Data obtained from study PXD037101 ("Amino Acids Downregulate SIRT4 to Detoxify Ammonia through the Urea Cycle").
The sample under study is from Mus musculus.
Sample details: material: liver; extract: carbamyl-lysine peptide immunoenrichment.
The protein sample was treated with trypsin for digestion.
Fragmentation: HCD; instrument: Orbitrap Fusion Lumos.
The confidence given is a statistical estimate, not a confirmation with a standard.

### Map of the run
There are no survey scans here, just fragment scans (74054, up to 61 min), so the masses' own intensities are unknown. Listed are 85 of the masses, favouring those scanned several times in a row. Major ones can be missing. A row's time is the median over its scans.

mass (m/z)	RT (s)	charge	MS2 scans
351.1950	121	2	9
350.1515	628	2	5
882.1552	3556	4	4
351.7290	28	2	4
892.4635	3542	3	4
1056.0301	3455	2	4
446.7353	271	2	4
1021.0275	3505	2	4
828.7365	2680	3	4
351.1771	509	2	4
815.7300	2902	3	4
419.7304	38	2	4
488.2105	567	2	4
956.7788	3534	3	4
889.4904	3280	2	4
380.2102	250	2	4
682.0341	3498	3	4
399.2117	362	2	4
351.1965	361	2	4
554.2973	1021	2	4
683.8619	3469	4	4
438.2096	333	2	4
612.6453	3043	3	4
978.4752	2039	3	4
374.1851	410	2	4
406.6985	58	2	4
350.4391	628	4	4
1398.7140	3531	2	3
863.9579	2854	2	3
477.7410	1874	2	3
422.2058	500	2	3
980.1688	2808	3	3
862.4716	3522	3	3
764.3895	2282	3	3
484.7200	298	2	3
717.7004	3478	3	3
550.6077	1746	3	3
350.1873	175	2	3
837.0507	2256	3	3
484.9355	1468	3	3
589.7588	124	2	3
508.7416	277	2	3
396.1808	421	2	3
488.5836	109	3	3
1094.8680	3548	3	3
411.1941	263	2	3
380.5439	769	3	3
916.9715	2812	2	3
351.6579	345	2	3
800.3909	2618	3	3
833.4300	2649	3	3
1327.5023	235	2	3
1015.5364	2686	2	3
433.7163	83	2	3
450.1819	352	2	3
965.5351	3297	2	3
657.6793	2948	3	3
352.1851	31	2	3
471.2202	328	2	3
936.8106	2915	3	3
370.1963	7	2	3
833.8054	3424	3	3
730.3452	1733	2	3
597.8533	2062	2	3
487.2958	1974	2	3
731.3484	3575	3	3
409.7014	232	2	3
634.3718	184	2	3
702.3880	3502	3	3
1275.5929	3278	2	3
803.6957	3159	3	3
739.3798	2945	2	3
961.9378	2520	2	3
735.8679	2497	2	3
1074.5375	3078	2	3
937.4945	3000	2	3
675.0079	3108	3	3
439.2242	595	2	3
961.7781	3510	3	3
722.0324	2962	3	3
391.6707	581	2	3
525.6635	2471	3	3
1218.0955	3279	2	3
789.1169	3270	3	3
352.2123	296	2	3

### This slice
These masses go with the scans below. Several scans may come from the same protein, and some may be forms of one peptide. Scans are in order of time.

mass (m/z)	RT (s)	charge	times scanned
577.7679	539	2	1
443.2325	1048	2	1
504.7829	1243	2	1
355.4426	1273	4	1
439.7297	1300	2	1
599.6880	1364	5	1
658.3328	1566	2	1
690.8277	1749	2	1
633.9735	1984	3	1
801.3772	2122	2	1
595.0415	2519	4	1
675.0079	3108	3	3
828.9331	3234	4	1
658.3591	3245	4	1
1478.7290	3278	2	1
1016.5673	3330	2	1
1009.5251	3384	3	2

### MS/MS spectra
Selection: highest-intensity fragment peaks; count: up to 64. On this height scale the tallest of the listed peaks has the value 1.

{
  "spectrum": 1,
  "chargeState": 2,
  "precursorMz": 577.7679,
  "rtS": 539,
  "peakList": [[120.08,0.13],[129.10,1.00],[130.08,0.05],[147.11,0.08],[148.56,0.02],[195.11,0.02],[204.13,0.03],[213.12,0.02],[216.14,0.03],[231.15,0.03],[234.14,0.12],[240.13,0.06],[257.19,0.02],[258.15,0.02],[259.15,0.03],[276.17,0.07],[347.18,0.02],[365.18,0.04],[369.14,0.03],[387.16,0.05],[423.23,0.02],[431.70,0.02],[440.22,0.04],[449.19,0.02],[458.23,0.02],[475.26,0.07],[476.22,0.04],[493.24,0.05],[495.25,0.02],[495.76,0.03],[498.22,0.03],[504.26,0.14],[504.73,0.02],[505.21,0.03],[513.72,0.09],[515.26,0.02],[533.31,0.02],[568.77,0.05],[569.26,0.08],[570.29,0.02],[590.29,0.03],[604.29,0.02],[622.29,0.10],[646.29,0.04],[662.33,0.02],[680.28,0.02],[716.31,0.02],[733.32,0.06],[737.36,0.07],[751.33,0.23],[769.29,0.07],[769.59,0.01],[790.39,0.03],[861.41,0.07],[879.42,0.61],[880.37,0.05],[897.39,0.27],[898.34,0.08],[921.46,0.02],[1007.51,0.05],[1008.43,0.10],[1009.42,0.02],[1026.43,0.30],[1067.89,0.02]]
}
Peaks accounted for: y1 147.11; y2 204.13; y4 475.26; y5 590.29; y6 737.36; y7 897.39; y8 1026.43; y8²⁺ 513.72; b2 258.15; b5 680.28; b8 1008.43; y1-H2O 129.10; y1-NH3 130.08; y4-NH3 458.23; y7-NH3 880.37; y8-NH3 1009.42; y8-NH3²⁺ 505.21; b2-H2O 240.13; parent-H2O²⁺ 568.77; parent-NH3²⁺ 569.26; F immonium 120.08
Proposed sequence: KEC(cam)FDRDGK (very high, 99%)
From: Major vault protein (Mvp, Q9EQK5)

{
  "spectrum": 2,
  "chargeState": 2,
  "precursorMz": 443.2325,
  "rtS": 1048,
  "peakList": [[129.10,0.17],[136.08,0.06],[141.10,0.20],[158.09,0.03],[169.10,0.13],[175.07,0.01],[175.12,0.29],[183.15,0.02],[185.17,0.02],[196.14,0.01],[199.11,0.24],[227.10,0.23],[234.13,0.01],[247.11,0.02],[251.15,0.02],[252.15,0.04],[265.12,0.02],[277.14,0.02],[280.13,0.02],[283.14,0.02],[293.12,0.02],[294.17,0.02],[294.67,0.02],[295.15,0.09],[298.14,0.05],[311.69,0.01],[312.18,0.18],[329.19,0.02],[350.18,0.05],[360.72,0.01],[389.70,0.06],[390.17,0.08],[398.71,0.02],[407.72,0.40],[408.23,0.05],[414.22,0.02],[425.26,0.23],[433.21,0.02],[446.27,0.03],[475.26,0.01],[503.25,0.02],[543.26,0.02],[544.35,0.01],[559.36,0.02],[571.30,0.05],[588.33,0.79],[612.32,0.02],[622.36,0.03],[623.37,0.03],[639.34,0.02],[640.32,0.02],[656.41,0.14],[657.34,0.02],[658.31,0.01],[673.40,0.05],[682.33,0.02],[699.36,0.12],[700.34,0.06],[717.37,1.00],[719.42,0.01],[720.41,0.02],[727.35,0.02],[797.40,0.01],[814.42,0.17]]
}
Peaks accounted for: y1 175.12; y2 312.18; y3 425.26; y4 588.33; y4²⁺ 294.67; y5 717.37; y6 814.42; y6²⁺ 407.72; b2 169.10; b3 298.14; y1-NH3 158.09; y2-NH3 295.15; y4-NH3 571.30; y5-H2O 699.36; y5-NH3 700.34; y5-H2O²⁺ 350.18; y6-NH3 797.40; y6-H2O²⁺ 398.71; b3-H2O 280.13; a2 141.10; internal PE-CO 199.11; internal PE 227.10; internal LH 251.15; internal EY-CO 265.12; internal EY 293.12; internal PEY 390.17; internal YLH 414.22; internal PEYL 503.25; internal EYLH 543.26; Y immonium 136.08
Proposed sequence: APEYLHR (very high, 99%)
From: Ras GTPase-activating protein-binding protein 2 (G3bp2, P97379)

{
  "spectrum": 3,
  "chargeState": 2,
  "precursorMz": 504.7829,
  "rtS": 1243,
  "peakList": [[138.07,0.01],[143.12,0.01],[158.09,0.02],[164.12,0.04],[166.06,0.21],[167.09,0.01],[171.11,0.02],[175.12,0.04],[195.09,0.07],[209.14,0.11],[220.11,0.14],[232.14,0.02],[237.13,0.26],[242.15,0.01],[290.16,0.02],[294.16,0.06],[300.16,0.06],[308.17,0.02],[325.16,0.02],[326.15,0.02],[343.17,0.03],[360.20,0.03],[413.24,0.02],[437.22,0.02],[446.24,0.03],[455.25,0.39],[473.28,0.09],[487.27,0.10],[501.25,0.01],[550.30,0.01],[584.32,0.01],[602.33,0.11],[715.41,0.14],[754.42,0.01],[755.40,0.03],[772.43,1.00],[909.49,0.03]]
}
Peaks accounted for: y1 175.12; y2 232.14; y3 360.20; y4 473.28; y5 602.33; y6 715.41; y7 772.43; y8 909.49; y8²⁺ 455.25; b2 237.13; b3 294.16; y1-NH3 158.09; y3-NH3 343.17; y5-H2O 584.32; y7-H2O 754.42; y7-NH3 755.40; y8-H2O²⁺ 446.24; a2 209.14; internal GL-CO 143.12; internal HG-CO 167.09; internal GL 171.11; internal HG 195.09; internal IQ 242.15; internal GLE 300.16; internal HGL 308.17; internal GLEI 413.24; internal HGLE 437.22
Proposed sequence: VHGLEIQGR (very high, 99%)
From: Mitochondrial amidoxime-reducing component 1 (Mtarc1, Q9CW42)

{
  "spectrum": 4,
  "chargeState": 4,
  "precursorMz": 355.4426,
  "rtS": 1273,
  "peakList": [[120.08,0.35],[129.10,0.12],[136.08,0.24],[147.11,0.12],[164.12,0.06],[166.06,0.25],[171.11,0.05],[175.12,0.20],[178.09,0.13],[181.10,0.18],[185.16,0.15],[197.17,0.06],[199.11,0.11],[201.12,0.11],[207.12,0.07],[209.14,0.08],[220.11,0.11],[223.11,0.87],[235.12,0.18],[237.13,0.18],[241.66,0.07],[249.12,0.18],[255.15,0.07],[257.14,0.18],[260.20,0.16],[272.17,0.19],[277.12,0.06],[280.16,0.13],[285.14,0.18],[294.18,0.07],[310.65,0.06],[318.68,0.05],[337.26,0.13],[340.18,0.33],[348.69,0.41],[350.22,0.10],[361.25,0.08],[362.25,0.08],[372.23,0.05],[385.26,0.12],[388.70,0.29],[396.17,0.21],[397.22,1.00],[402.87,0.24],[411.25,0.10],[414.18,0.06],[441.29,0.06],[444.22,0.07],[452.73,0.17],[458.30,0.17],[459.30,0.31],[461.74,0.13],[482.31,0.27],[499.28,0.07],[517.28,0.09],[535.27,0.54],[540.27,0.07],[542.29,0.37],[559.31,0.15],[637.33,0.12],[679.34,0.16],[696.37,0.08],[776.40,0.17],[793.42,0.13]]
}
Peaks accounted for: y1 175.12; y2 272.17; y4 559.31; y4²⁺ 280.16; y5 696.37; y5²⁺ 348.69; y6 793.42; y6²⁺ 397.22; y7²⁺ 461.74; y8²⁺ 535.27; y9³⁺ 402.87; b3 350.22; y2-NH3 255.15; y3-NH3 411.25; y4-NH3 542.29; y5-NH3 679.34; y5-NH3²⁺ 340.18; y6-NH3 776.40; y6-NH3²⁺ 388.70; y7-H2O²⁺ 452.73; a2 185.16; internal PH-CO 207.12; internal VH-CO 209.14; internal PH 235.12; internal VH 237.13; internal FE-CO 249.12; internal HF-CO 257.14; internal FE 277.12; internal HF 285.14; internal HFE-H2O 396.17; internal HFE 414.18; F immonium 120.08
Proposed sequence: LVHFEPHMRPR (very high, 99%)
From: Mitochondrial amidoxime-reducing component 1 (Mtarc1, Q9CW42)

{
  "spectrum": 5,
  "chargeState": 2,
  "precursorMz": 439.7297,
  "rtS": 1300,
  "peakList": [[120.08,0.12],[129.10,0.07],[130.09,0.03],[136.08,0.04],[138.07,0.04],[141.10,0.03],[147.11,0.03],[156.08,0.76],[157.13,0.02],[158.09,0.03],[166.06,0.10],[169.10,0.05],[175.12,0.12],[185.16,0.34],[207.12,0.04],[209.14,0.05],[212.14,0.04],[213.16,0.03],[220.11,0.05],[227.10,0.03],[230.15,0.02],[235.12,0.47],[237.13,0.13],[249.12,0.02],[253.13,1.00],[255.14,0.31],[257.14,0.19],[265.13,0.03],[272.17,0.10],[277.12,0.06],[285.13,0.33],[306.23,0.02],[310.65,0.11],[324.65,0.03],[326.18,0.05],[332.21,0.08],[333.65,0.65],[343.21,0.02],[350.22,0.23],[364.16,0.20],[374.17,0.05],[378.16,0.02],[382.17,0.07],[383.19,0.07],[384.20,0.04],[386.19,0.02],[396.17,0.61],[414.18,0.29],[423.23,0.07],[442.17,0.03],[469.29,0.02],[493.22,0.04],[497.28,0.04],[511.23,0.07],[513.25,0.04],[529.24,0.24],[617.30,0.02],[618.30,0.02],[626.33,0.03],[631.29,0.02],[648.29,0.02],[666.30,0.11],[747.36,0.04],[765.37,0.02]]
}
Relative to scan 4, the neutral mass is about 540.30 Da lighter. The peaks in common include scan 4's b3. Shifted by that mass: scan 4's y5 to 156.08 (y1 here), y6 to 253.13 (y2 here).
Peaks accounted for: y1 156.08; y2 253.13; y3 382.17; y4 529.24; y5 666.30; y5²⁺ 333.65; y6 765.37; y6²⁺ 383.19; b2 213.16; b3 350.22; b4 497.28; b5 626.33; y1-H2O 138.07; y2-H2O 235.12; y3-H2O 364.16; y4-H2O 511.23; y5-H2O 648.29; y5-H2O²⁺ 324.65; y6-H2O 747.36; b3-H2O 332.21; a2 185.16; a4 469.29; internal VH-CO 209.14; internal EP 227.10; internal VH 237.13; internal FE-CO 249.12; internal HF-CO 257.14; internal FE 277.12; internal HF 285.13; internal FEP 374.17; internal VHF 384.20; internal HFE-H2O 396.17; internal HFE 414.18; internal VHFE 513.25; F immonium 120.08
Proposed sequence: LVHFEPH (very high, 99%)
From: Mitochondrial amidoxime-reducing component 1 (Mtarc1, Q9CW42)

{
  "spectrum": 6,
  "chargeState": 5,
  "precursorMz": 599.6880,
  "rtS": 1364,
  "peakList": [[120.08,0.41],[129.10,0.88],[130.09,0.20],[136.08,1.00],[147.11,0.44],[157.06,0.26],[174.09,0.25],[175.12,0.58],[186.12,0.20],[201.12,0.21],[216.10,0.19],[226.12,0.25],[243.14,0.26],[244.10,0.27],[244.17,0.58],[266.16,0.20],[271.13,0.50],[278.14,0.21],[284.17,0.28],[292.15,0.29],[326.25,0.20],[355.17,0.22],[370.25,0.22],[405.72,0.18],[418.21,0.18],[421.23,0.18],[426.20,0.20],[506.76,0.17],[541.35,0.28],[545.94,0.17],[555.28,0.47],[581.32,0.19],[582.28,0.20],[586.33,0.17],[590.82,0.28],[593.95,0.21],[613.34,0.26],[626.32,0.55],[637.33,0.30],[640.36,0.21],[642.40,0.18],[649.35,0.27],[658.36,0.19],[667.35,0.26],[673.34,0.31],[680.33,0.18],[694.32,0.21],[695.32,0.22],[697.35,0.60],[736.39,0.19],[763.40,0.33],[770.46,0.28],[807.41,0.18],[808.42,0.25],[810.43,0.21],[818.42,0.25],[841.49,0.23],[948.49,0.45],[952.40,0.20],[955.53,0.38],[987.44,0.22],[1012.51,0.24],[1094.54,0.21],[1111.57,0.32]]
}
Peaks accounted for: y1 147.11; y2 284.17; y3 421.23; y5 649.35; y6 763.40; y8 948.49; y14³⁺ 545.94; b14²⁺ 680.33; y1-H2O 129.10; y1-NH3 130.09; y2-H2O 266.16; a2 174.09; Y immonium 136.08
Proposed sequence: NSSYVHGGVDASGKPQEAVYGQNDIHHK (low, 60%) or other (low, 40%)
From: Ras GTPase-activating protein-binding protein 2 (G3bp2, P97379), if the peptide is right

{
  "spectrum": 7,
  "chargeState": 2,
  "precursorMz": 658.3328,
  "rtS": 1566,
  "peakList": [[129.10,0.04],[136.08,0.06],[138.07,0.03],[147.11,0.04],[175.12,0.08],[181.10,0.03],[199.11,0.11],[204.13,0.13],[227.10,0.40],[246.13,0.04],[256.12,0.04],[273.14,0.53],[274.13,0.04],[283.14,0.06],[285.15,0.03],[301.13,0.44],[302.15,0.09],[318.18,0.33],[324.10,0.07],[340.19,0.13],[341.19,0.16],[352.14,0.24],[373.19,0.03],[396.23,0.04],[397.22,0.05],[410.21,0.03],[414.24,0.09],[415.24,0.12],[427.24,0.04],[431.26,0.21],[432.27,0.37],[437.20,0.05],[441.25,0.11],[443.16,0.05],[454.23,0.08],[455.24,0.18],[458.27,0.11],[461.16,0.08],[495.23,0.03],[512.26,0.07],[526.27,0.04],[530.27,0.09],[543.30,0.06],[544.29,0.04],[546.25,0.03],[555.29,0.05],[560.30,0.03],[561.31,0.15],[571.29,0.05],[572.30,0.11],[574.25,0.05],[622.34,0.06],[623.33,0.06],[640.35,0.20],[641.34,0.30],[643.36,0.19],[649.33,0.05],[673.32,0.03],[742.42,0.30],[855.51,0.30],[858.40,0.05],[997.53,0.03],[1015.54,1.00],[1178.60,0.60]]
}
Peaks accounted for: y1 175.12; y4 458.27; y6 643.36; y7 742.42; y8 855.51; y9 1015.54; y10 1178.60; b2 301.13; b3 461.16; b4 574.25; b5 673.32; b7 858.40; y4-NH3 441.25; y5-NH3 555.29; y9-H2O 997.53; b3-H2O 443.16; a2 273.14; a4 546.25; parent-H2O²⁺ 649.33; internal ANP 283.14; internal YC(cam) 324.10; internal C(cam)IV 373.19; Y immonium 136.08
Proposed sequence: HYC(cam)IVANPVSR (very high, 99%)
From: Major vault protein (Mvp, Q9EQK5)

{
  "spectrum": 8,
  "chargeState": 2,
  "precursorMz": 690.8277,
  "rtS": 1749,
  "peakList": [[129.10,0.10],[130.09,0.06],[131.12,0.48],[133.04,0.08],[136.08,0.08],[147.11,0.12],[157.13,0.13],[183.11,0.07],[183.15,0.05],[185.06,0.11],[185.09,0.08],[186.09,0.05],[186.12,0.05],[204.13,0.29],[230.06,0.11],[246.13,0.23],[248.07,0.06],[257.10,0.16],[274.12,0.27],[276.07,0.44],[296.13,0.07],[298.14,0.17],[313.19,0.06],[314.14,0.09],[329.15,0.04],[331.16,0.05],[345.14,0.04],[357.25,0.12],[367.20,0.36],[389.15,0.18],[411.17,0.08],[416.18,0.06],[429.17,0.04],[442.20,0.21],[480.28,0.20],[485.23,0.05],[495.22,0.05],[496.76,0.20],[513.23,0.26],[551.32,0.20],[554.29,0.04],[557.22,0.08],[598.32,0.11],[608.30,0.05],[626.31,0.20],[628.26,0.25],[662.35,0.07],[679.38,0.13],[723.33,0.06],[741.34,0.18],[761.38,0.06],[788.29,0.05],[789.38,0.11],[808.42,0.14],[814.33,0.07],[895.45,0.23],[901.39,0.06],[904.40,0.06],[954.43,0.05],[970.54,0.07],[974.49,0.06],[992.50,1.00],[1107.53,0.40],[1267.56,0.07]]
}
Peaks accounted for: y1 147.11; y2 204.13; y3 367.20; y4 480.28; y5 551.32; y6 679.38; y7 808.42; y8 895.45; y9 992.50; y9²⁺ 496.76; y10 1107.53; y11 1267.56; b2 274.12; b3 389.15; y1-H2O 129.10; y1-NH3 130.09; y2-H2O 186.12; y6-NH3 662.35; y9-H2O 974.49; a2 246.13; internal PS 185.09; internal C(cam)D-CO 248.07; internal C(cam)D 276.07; internal PSE-H2O 296.13; internal QAL 313.19; internal PSE 314.14; internal EQA 329.15; internal SEQA 416.18; internal PSEQ 442.20; internal PSEQA 513.23; internal PSEQAL 626.31; C(cam) immonium 133.04; Y immonium 136.08
Proposed sequence: LC(cam)DPSEQALYGK (very high, 99%)
From: Mitochondrial amidoxime-reducing component 1 (Mtarc1, Q9CW42)

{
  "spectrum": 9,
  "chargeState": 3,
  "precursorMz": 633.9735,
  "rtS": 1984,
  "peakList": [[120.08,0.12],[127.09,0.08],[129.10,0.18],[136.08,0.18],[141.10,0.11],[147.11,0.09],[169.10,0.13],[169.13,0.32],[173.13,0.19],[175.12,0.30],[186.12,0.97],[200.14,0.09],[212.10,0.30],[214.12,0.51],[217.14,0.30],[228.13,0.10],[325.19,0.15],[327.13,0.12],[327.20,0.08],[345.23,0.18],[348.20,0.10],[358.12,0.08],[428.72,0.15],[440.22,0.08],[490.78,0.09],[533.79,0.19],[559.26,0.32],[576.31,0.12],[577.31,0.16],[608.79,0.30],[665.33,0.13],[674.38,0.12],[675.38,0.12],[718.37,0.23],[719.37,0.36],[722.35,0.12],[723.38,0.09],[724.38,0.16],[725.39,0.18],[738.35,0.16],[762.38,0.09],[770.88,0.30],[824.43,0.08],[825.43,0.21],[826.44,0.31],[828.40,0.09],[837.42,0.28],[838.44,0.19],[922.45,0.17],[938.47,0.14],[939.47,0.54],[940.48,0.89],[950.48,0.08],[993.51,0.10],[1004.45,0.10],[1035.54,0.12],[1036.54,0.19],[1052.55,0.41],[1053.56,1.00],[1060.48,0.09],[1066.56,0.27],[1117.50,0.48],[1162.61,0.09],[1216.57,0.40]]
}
Peaks accounted for: y1 175.12; y3 345.23; y8 1060.48; y9 1117.50; y9²⁺ 559.26; y10 1216.57; y10²⁺ 608.79; y11²⁺ 665.33; y12²⁺ 722.35; y13²⁺ 770.88; y14²⁺ 828.40; y13-NH3²⁺ 762.38; a2 217.14; internal PNI 325.19; internal DPN 327.13; internal NIV 327.20; internal DPNI 440.22; Y immonium 136.08
Proposed sequence: IMDPNIVGNEH(cam)YDVAR (low, 55%) or IMDPNIVGNE(cam)HYDVAR (very low, 10%) or IMDPNIVGNEHYD(cam)VAR (very low, 5%) or other (very low, 30%)
The peaks do not settle the modification site.
From: ATP synthase F(1) complex catalytic subunit beta, mitochondrial (Atp5f1b, P56480), if the peptide is right

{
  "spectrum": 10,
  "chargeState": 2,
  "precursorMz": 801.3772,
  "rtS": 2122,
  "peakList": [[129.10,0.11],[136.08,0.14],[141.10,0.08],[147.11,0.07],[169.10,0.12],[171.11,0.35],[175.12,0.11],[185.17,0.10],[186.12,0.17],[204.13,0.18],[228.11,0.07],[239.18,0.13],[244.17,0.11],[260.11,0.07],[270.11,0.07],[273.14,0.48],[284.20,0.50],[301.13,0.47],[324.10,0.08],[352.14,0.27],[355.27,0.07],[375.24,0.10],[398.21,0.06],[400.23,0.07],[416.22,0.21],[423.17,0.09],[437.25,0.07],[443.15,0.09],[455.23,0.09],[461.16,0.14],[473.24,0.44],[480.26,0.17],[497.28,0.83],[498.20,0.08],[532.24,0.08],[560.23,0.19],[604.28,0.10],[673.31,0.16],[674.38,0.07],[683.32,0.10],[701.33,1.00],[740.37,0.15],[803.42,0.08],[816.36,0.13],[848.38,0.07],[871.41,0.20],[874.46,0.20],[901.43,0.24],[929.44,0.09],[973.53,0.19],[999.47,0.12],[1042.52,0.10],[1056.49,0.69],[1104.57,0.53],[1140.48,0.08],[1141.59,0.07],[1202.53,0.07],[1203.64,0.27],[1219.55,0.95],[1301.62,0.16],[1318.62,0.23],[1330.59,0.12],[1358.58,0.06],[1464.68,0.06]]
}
Peaks accounted for: y1 147.11; y2 204.13; y4 416.22; y5 473.24; y6 604.28; y7 701.33; y8 816.36; y9 929.44; y10 1042.52; y11 1141.59; y12 1301.62; y13 1464.68; b2 301.13; b3 461.16; b4 560.23; b5 673.31; b7 901.43; y1-H2O 129.10; y2-H2O 186.12; y4-H2O 398.21; y5-H2O 455.23; y7-H2O 683.32; b3-H2O 443.15; a2 273.14; a4 532.24; internal GPD 270.11; internal YC(cam)V 423.17; internal PMGPD 498.20; Y immonium 136.08
Proposed sequence: HYC(cam)VILDPMGPDGK (very high, 99%)
From: Major vault protein (Mvp, Q9EQK5)
Probable co-eluting peptide: VALVYGQMNEPPGAR, 2+, precursor 801.41. Ions: b2 171.11; y1 175.12; b3 284.20; y4 400.23; y5 497.28; y7 740.37; y8 871.41; y9 999.47; y10 1056.49; y11 1219.55; y12 1318.62

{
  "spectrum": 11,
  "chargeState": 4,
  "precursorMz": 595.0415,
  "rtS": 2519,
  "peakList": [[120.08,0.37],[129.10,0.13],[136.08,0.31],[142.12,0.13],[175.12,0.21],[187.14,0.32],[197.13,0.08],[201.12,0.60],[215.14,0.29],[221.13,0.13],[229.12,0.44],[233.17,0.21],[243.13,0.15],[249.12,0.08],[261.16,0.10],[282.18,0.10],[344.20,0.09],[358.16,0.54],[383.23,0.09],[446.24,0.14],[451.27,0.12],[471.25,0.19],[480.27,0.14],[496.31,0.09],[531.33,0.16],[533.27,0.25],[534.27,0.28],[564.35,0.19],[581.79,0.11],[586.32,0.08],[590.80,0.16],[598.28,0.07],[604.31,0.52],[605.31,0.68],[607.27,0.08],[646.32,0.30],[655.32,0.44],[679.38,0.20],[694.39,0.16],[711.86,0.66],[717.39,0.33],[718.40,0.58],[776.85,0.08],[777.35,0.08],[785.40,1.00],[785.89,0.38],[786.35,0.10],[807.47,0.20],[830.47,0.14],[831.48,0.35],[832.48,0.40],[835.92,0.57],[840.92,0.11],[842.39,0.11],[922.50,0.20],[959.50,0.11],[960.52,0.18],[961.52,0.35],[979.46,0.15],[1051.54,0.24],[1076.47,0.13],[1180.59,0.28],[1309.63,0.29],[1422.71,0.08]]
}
Peaks accounted for: y5 598.28; y9 1076.47; y10²⁺ 607.27; y14²⁺ 842.39; b5 531.33; b6 694.39; b7 807.47; b9 1051.54; y1-H2O 129.10; y13-H2O²⁺ 776.85; F immonium 120.08; Y immonium 136.08; y13-H2O²⁺+i 777.35
Proposed sequence: KLAFAYLEDLHSEFDEQHGK (high, 90%)
From: Vesicle-trafficking protein SEC22b (Sec22b, O08547)
Probable co-eluting peptide: DLELLASGVDR, 2+, precursor 594.32. Ions: y1 175.12; b2 229.12; b3 358.16; y4 446.24; b4 471.25; y5 533.27; y6 604.31; y7 717.39; y8 830.47

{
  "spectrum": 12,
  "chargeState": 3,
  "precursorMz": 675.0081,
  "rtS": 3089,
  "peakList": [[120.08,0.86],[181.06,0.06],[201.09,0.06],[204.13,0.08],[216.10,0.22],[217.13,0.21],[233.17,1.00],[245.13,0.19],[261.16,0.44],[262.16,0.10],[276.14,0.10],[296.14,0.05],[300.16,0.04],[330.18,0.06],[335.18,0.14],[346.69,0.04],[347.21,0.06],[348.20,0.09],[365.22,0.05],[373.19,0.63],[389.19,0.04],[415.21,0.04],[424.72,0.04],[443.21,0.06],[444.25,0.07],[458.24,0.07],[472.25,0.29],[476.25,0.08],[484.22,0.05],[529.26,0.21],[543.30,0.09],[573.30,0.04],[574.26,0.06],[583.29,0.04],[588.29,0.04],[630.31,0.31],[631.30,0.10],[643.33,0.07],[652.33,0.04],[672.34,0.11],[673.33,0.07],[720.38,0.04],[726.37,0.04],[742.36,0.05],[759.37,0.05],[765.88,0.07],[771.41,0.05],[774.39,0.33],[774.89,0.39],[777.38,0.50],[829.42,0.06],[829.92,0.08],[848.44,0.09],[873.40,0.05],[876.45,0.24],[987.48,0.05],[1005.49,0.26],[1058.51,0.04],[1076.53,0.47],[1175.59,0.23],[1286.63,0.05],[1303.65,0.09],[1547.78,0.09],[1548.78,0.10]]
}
Peaks accounted for: y2 204.13; y3 335.18; y5 529.26; y6 630.31; y7 777.38; y7²⁺ 389.19; y8 876.45; y9 1005.49; y10 1076.53; y11 1175.59; y12 1303.65; y12²⁺ 652.33; y14 1547.78; y14²⁺ 774.39; b2 261.16; b3 348.20; b4 476.25; b5 573.30; b6 720.38; b7 848.44; y7-H2O 759.37; y9-H2O 987.48; y10-H2O 1058.51; y12-NH3 1286.63; y12-H2O²⁺ 643.33; y14-NH3²⁺ 765.88; y15-H2O²⁺ 829.42; y15-NH3²⁺ 829.92; b3-H2O 330.18; b4-H2O 458.24; a2 233.17; internal AE 201.09; internal SQ 216.10; internal PF-CO 217.13; internal PF 245.13; internal FQ 276.14; internal TGH 296.14; internal VAE 300.16; internal QPF 373.19; internal FTGH 443.21; internal PFQVA 543.30; internal PFQVAE 672.34; F immonium 120.08; y14²⁺+i 774.89; y14+i 1548.78
Proposed sequence: FLSQPFQVAEVFTGHMGK (very high, 99%)
From: ATP synthase F(1) complex catalytic subunit beta, mitochondrial (Atp5f1b, P56480)

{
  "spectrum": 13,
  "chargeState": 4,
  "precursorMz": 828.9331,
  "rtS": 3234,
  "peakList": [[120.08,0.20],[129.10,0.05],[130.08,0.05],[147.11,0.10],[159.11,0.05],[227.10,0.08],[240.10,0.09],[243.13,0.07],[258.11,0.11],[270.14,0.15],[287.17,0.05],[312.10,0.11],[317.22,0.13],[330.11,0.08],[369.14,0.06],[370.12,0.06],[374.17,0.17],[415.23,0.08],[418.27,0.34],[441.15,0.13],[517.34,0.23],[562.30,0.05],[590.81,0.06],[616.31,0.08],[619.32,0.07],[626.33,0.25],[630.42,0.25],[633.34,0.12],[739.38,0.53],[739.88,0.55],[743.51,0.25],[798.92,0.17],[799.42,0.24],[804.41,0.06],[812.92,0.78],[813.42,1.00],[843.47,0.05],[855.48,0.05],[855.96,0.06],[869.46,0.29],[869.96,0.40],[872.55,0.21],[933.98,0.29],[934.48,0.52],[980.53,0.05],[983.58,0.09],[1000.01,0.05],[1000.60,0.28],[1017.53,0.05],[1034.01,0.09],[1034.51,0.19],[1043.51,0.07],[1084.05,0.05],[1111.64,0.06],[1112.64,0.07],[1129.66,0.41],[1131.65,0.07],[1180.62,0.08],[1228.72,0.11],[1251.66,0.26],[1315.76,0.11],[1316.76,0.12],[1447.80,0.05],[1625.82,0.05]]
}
Peaks accounted for: y1 147.11; y3 317.22; y3²⁺ 159.11; y4 418.27; y5 517.34; y6 630.42; y7 743.51; y8 872.55; y9 1000.60; y10 1129.66; y11 1228.72; y12 1315.76; b2 287.17; b3 415.23; b4 562.30; b5 633.34; b7 843.47; b8 980.53; b10 1180.62; b10²⁺ 590.81; b11 1251.66; b11²⁺ 626.33; b13²⁺ 739.38; b14²⁺ 812.92; b15²⁺ 869.46; b16²⁺ 933.98; y1-NH3 130.08; y9-NH3 983.58; y10-H2O 1111.64; y10-NH3 1112.64; b2-NH3 270.14; b5-NH3 616.31; b14-NH3²⁺ 804.41; b18-H2O²⁺ 1034.01; b18-NH3²⁺ 1034.51; b19-NH3²⁺ 1084.05; internal PE 227.10; internal IE 243.13; internal EQ 258.11; internal PEF 374.17; internal PIHAEA 619.32; F immonium 120.08; b13²⁺+i 739.88; b14²⁺+i 813.42; b15²⁺+i 869.96; b16²⁺+i 934.48; y12+i 1316.76
Proposed sequence: TK(cam)QFAPIHAEAPEFIEMSVEQEILVTGIK (moderate, 70%) or other (very low, 30%)
From: ATP synthase F(1) complex catalytic subunit beta, mitochondrial (Atp5f1b, P56480), if the peptide is right

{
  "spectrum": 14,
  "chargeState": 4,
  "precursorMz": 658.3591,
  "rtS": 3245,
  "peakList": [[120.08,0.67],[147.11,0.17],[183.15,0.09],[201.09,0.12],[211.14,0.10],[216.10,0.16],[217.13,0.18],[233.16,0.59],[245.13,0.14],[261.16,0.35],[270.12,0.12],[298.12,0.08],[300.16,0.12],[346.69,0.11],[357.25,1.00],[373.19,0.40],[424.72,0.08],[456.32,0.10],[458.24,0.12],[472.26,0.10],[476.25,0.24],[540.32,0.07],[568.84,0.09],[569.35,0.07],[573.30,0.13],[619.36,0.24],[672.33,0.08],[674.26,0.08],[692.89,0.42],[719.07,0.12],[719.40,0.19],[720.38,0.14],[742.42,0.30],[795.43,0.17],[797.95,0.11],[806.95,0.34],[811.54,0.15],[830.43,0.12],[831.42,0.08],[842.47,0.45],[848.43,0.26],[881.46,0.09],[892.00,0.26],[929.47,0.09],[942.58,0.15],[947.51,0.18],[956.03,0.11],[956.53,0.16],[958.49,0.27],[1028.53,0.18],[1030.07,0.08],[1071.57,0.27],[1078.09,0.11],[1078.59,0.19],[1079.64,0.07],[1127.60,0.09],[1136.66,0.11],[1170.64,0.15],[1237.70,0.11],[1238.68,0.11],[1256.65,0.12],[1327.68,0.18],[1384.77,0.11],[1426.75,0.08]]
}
Compared with scan 12, this peptide measures about 607.40 Da heavier. The peaks in common include scan 12's b2, b4, b5, b6 and b7. Moved by the same mass: that scan's y2 to 811.54 (y7 here), y3 to 942.58 (y8 here), y5 to 1136.66 (y10 here), y6 to 1237.70 (y11 here), y7 to 1384.77 (y12 here).
Peaks accounted for: y1 147.11; y3 357.25; y4 456.32; y7 811.54; y8 942.58; y9 1079.64; y9²⁺ 540.32; y10 1136.66; y10²⁺ 568.84; y11 1237.70; y11²⁺ 619.36; y12 1384.77; y12²⁺ 692.89; y13²⁺ 742.42; y14²⁺ 806.95; y15²⁺ 842.47; y16²⁺ 892.00; y17²⁺ 956.03; y19²⁺ 1078.09; y19³⁺ 719.07; b2 261.16; b4 476.25; b5 573.30; b6 720.38; b7 848.43; b8 947.51; y14-H2O²⁺ 797.95; b4-H2O 458.24; b7-H2O 830.43; b7-NH3 831.42; b8-H2O 929.47; a2 233.16; internal PL-CO 183.15; internal AE 201.09; internal PL 211.14; internal SQ 216.10; internal PF-CO 217.13; internal PF 245.13; internal VAE 300.16; internal QPF 373.19; internal PFQV 472.26; internal PFQVAE 672.33; F immonium 120.08; y19³⁺+i 719.40; y17²⁺+i 956.53; y19²⁺+i 1078.59
Proposed sequence: FLSQPFQVAEVFTGHMGK(cam)LVPLK (moderate, 70%) or other (very low, 30%)
From: ATP synthase F(1) complex catalytic subunit beta, mitochondrial (Atp5f1b, P56480), if the peptide is right

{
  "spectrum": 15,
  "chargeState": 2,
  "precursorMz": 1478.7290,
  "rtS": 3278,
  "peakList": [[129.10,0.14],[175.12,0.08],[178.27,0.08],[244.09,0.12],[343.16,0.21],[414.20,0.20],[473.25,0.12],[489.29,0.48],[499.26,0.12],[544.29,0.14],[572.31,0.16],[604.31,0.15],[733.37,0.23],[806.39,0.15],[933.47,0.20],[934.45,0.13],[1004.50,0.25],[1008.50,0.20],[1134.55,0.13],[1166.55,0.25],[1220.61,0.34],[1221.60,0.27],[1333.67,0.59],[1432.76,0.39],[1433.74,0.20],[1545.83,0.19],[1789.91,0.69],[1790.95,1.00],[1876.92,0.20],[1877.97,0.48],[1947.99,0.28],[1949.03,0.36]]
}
Peaks accounted for: y1 175.12; y4 489.29; y5 604.31; y8 933.47; y9 1004.50; y12 1333.67; y13 1432.76; y14 1545.83; y16 1789.91; y18 1947.99; b5 572.31; b7 806.39; b11 1166.55; internal DQV 343.16; internal DQVA 414.20
Proposed sequence: TKDQVAYSDASPFLVLSEASLEDLNSR picked at isotope +1 (high, 90%)
From: Mitochondrial amidoxime-reducing component 1 (Mtarc1, Q9CW42)

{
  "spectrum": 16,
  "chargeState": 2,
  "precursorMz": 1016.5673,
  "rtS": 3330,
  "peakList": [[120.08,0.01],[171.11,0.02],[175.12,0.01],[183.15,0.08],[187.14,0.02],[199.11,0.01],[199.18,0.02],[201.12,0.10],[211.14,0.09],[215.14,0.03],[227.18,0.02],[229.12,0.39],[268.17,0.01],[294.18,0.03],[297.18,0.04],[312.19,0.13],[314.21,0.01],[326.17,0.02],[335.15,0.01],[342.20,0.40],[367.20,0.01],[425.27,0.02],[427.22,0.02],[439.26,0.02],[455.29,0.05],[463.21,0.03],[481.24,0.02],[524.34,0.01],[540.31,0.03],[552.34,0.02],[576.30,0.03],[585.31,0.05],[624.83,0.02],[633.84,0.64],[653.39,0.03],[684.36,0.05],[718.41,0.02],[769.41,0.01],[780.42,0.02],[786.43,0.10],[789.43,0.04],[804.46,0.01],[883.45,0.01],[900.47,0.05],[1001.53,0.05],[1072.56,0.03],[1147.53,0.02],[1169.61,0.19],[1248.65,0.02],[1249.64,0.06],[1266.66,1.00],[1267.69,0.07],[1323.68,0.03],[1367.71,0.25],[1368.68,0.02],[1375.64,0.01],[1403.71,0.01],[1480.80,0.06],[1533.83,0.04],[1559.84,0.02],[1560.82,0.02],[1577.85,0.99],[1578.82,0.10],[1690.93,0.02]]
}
Peaks accounted for: y1 175.12; y2 335.15; y3 463.21; y4 576.30; y6 786.43; y7 900.47; y8 1001.53; y9 1072.56; y10 1169.61; y10²⁺ 585.31; y11 1266.66; y11²⁺ 633.84; y12 1367.71; y12²⁺ 684.36; y13 1480.80; y14 1577.85; y14²⁺ 789.43; y15 1690.93; b2 229.12; b3 342.20; b4 455.29; b5 552.34; y6-NH3 769.41; y7-NH3 883.45; y11-H2O 1248.65; y11-NH3 1249.64; y11-H2O²⁺ 624.83; y14-H2O 1559.84; y14-NH3 1560.82; y14-H2O²⁺ 780.42; a2 201.12; a3 314.21; a5 524.34; internal TP-CO 171.11; internal LP-CO 183.15; internal IT-CO 187.14; internal TP 199.11; internal LL-CO 199.18; internal LP 211.14; internal IT 215.14; internal LL 227.18; internal PIT-H2O 294.18; internal PIT 312.19; internal TPPA 367.20; internal PPATN 481.24
Proposed sequence: DLLLPITPPATNPLLQC(cam)R (very high, 99%)
From: Mitochondrial amidoxime-reducing component 1 (Mtarc1, Q9CW42)

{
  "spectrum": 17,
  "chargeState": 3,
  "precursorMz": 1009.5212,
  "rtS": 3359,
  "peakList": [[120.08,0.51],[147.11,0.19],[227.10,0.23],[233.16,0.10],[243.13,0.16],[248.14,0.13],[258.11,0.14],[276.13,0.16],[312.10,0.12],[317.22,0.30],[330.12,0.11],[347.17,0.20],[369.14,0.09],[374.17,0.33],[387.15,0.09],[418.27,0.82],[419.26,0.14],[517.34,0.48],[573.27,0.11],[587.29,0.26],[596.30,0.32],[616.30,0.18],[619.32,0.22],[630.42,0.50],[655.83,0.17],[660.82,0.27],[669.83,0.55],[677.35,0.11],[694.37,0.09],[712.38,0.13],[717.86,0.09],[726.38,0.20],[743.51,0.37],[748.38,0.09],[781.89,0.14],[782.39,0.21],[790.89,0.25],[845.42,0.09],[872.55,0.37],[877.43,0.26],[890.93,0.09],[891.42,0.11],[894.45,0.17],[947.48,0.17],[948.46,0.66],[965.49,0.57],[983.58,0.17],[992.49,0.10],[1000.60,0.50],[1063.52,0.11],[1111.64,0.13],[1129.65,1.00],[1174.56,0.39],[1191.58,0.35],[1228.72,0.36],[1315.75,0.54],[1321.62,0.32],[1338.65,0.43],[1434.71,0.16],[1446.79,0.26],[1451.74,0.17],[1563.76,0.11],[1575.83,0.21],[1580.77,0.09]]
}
Peaks accounted for: y1 147.11; y3 317.22; y4 418.27; y5 517.34; y6 630.42; y7 743.51; y8 872.55; y9 1000.60; y10 1129.65; y11 1228.72; y12 1315.75; y13 1446.79; y14 1575.83; b2 276.13; b3 347.17; b6 694.37; b8 894.45; b9 965.49; b11 1191.58; b11²⁺ 596.30; b12 1338.65; b12²⁺ 669.83; b13 1451.74; b13²⁺ 726.38; b14 1580.77; b14²⁺ 790.89; y9-NH3 983.58; y10-H2O 1111.64; b6-NH3 677.35; b7-NH3 748.38; b8-NH3 877.43; b9-H2O 947.48; b9-NH3 948.46; b11-NH3 1174.56; b11-H2O²⁺ 587.29; b12-NH3 1321.62; b12-H2O²⁺ 660.82; b13-NH3 1434.71; b13-NH3²⁺ 717.86; b14-NH3 1563.76; b14-H2O²⁺ 781.89; b14-NH3²⁺ 782.39; b16-H2O²⁺ 890.93; b16-NH3²⁺ 891.42; a2 248.14; internal PE 227.10; internal IE 243.13; internal EQ 258.11; internal EQE-H2O 369.14; internal PEF 374.17; internal EQE 387.15; internal PEFIE 616.30; internal PIHAEA 619.32; F immonium 120.08
Proposed sequence: QFAPIHAEAPEFIEMSVEQEILVTGIK (very high, 99%)
From: ATP synthase F(1) complex catalytic subunit beta, mitochondrial (Atp5f1b, P56480)

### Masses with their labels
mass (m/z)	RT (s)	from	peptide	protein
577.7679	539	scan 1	KEC(cam)FDRDGK	Mvp
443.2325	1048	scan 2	APEYLHR	G3bp2
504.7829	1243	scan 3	VHGLEIQGR	Mtarc1
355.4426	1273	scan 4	LVHFEPHMRPR	Mtarc1
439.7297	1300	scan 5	LVHFEPH	Mtarc1
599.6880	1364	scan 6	NSSYVHGGVDASGKPQEAVYGQNDIHHK (uncertain)	G3bp2, if the peptide is right
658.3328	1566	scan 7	HYC(cam)IVANPVSR	Mvp
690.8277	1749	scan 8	LC(cam)DPSEQALYGK	Mtarc1
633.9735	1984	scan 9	IMDPNIVGNEH(cam)YDVAR (uncertain)	Atp5f1b, if the peptide is right
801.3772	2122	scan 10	HYC(cam)VILDPMGPDGK	Mvp
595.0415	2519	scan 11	KLAFAYLEDLHSEFDEQHGK	Sec22b
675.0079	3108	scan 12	FLSQPFQVAEVFTGHMGK	Atp5f1b
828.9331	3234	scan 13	TK(cam)QFAPIHAEAPEFIEMSVEQEILVTGIK (uncertain)	Atp5f1b, if the peptide is right
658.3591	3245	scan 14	FLSQPFQVAEVFTGHMGK(cam)LVPLK (uncertain)	Atp5f1b, if the peptide is right
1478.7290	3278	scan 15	TKDQVAYSDASPFLVLSEASLEDLNSR picked at isotope +1	Mtarc1
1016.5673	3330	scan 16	DLLLPITPPATNPLLQC(cam)R	Mtarc1
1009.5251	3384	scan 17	QFAPIHAEAPEFIEMSVEQEILVTGIK	Atp5f1b

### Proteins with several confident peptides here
- Scans 1, 7 and 10: 3 peptides of Major vault protein (Mvp, Q9EQK5). These scans cover residues 57-67, 180-188 and 280-293 of its 861 residues.
- Scans 3, 4, 5, 8, 15 and 16: 6 peptides of Mitochondrial amidoxime-reducing component 1 (Mtarc1, Q9CW42). These scans cover residues 136-162, 183-193, 204-230 and 302-313 of its 340 residues.
- Scans 12 and 17: 2 peptides of ATP synthase F(1) complex catalytic subunit beta, mitochondrial (Atp5f1b, P56480). These scans cover residues 162-188 and 463-480 of its 529 residues. Scans 9, 13 and 14 may belong here too.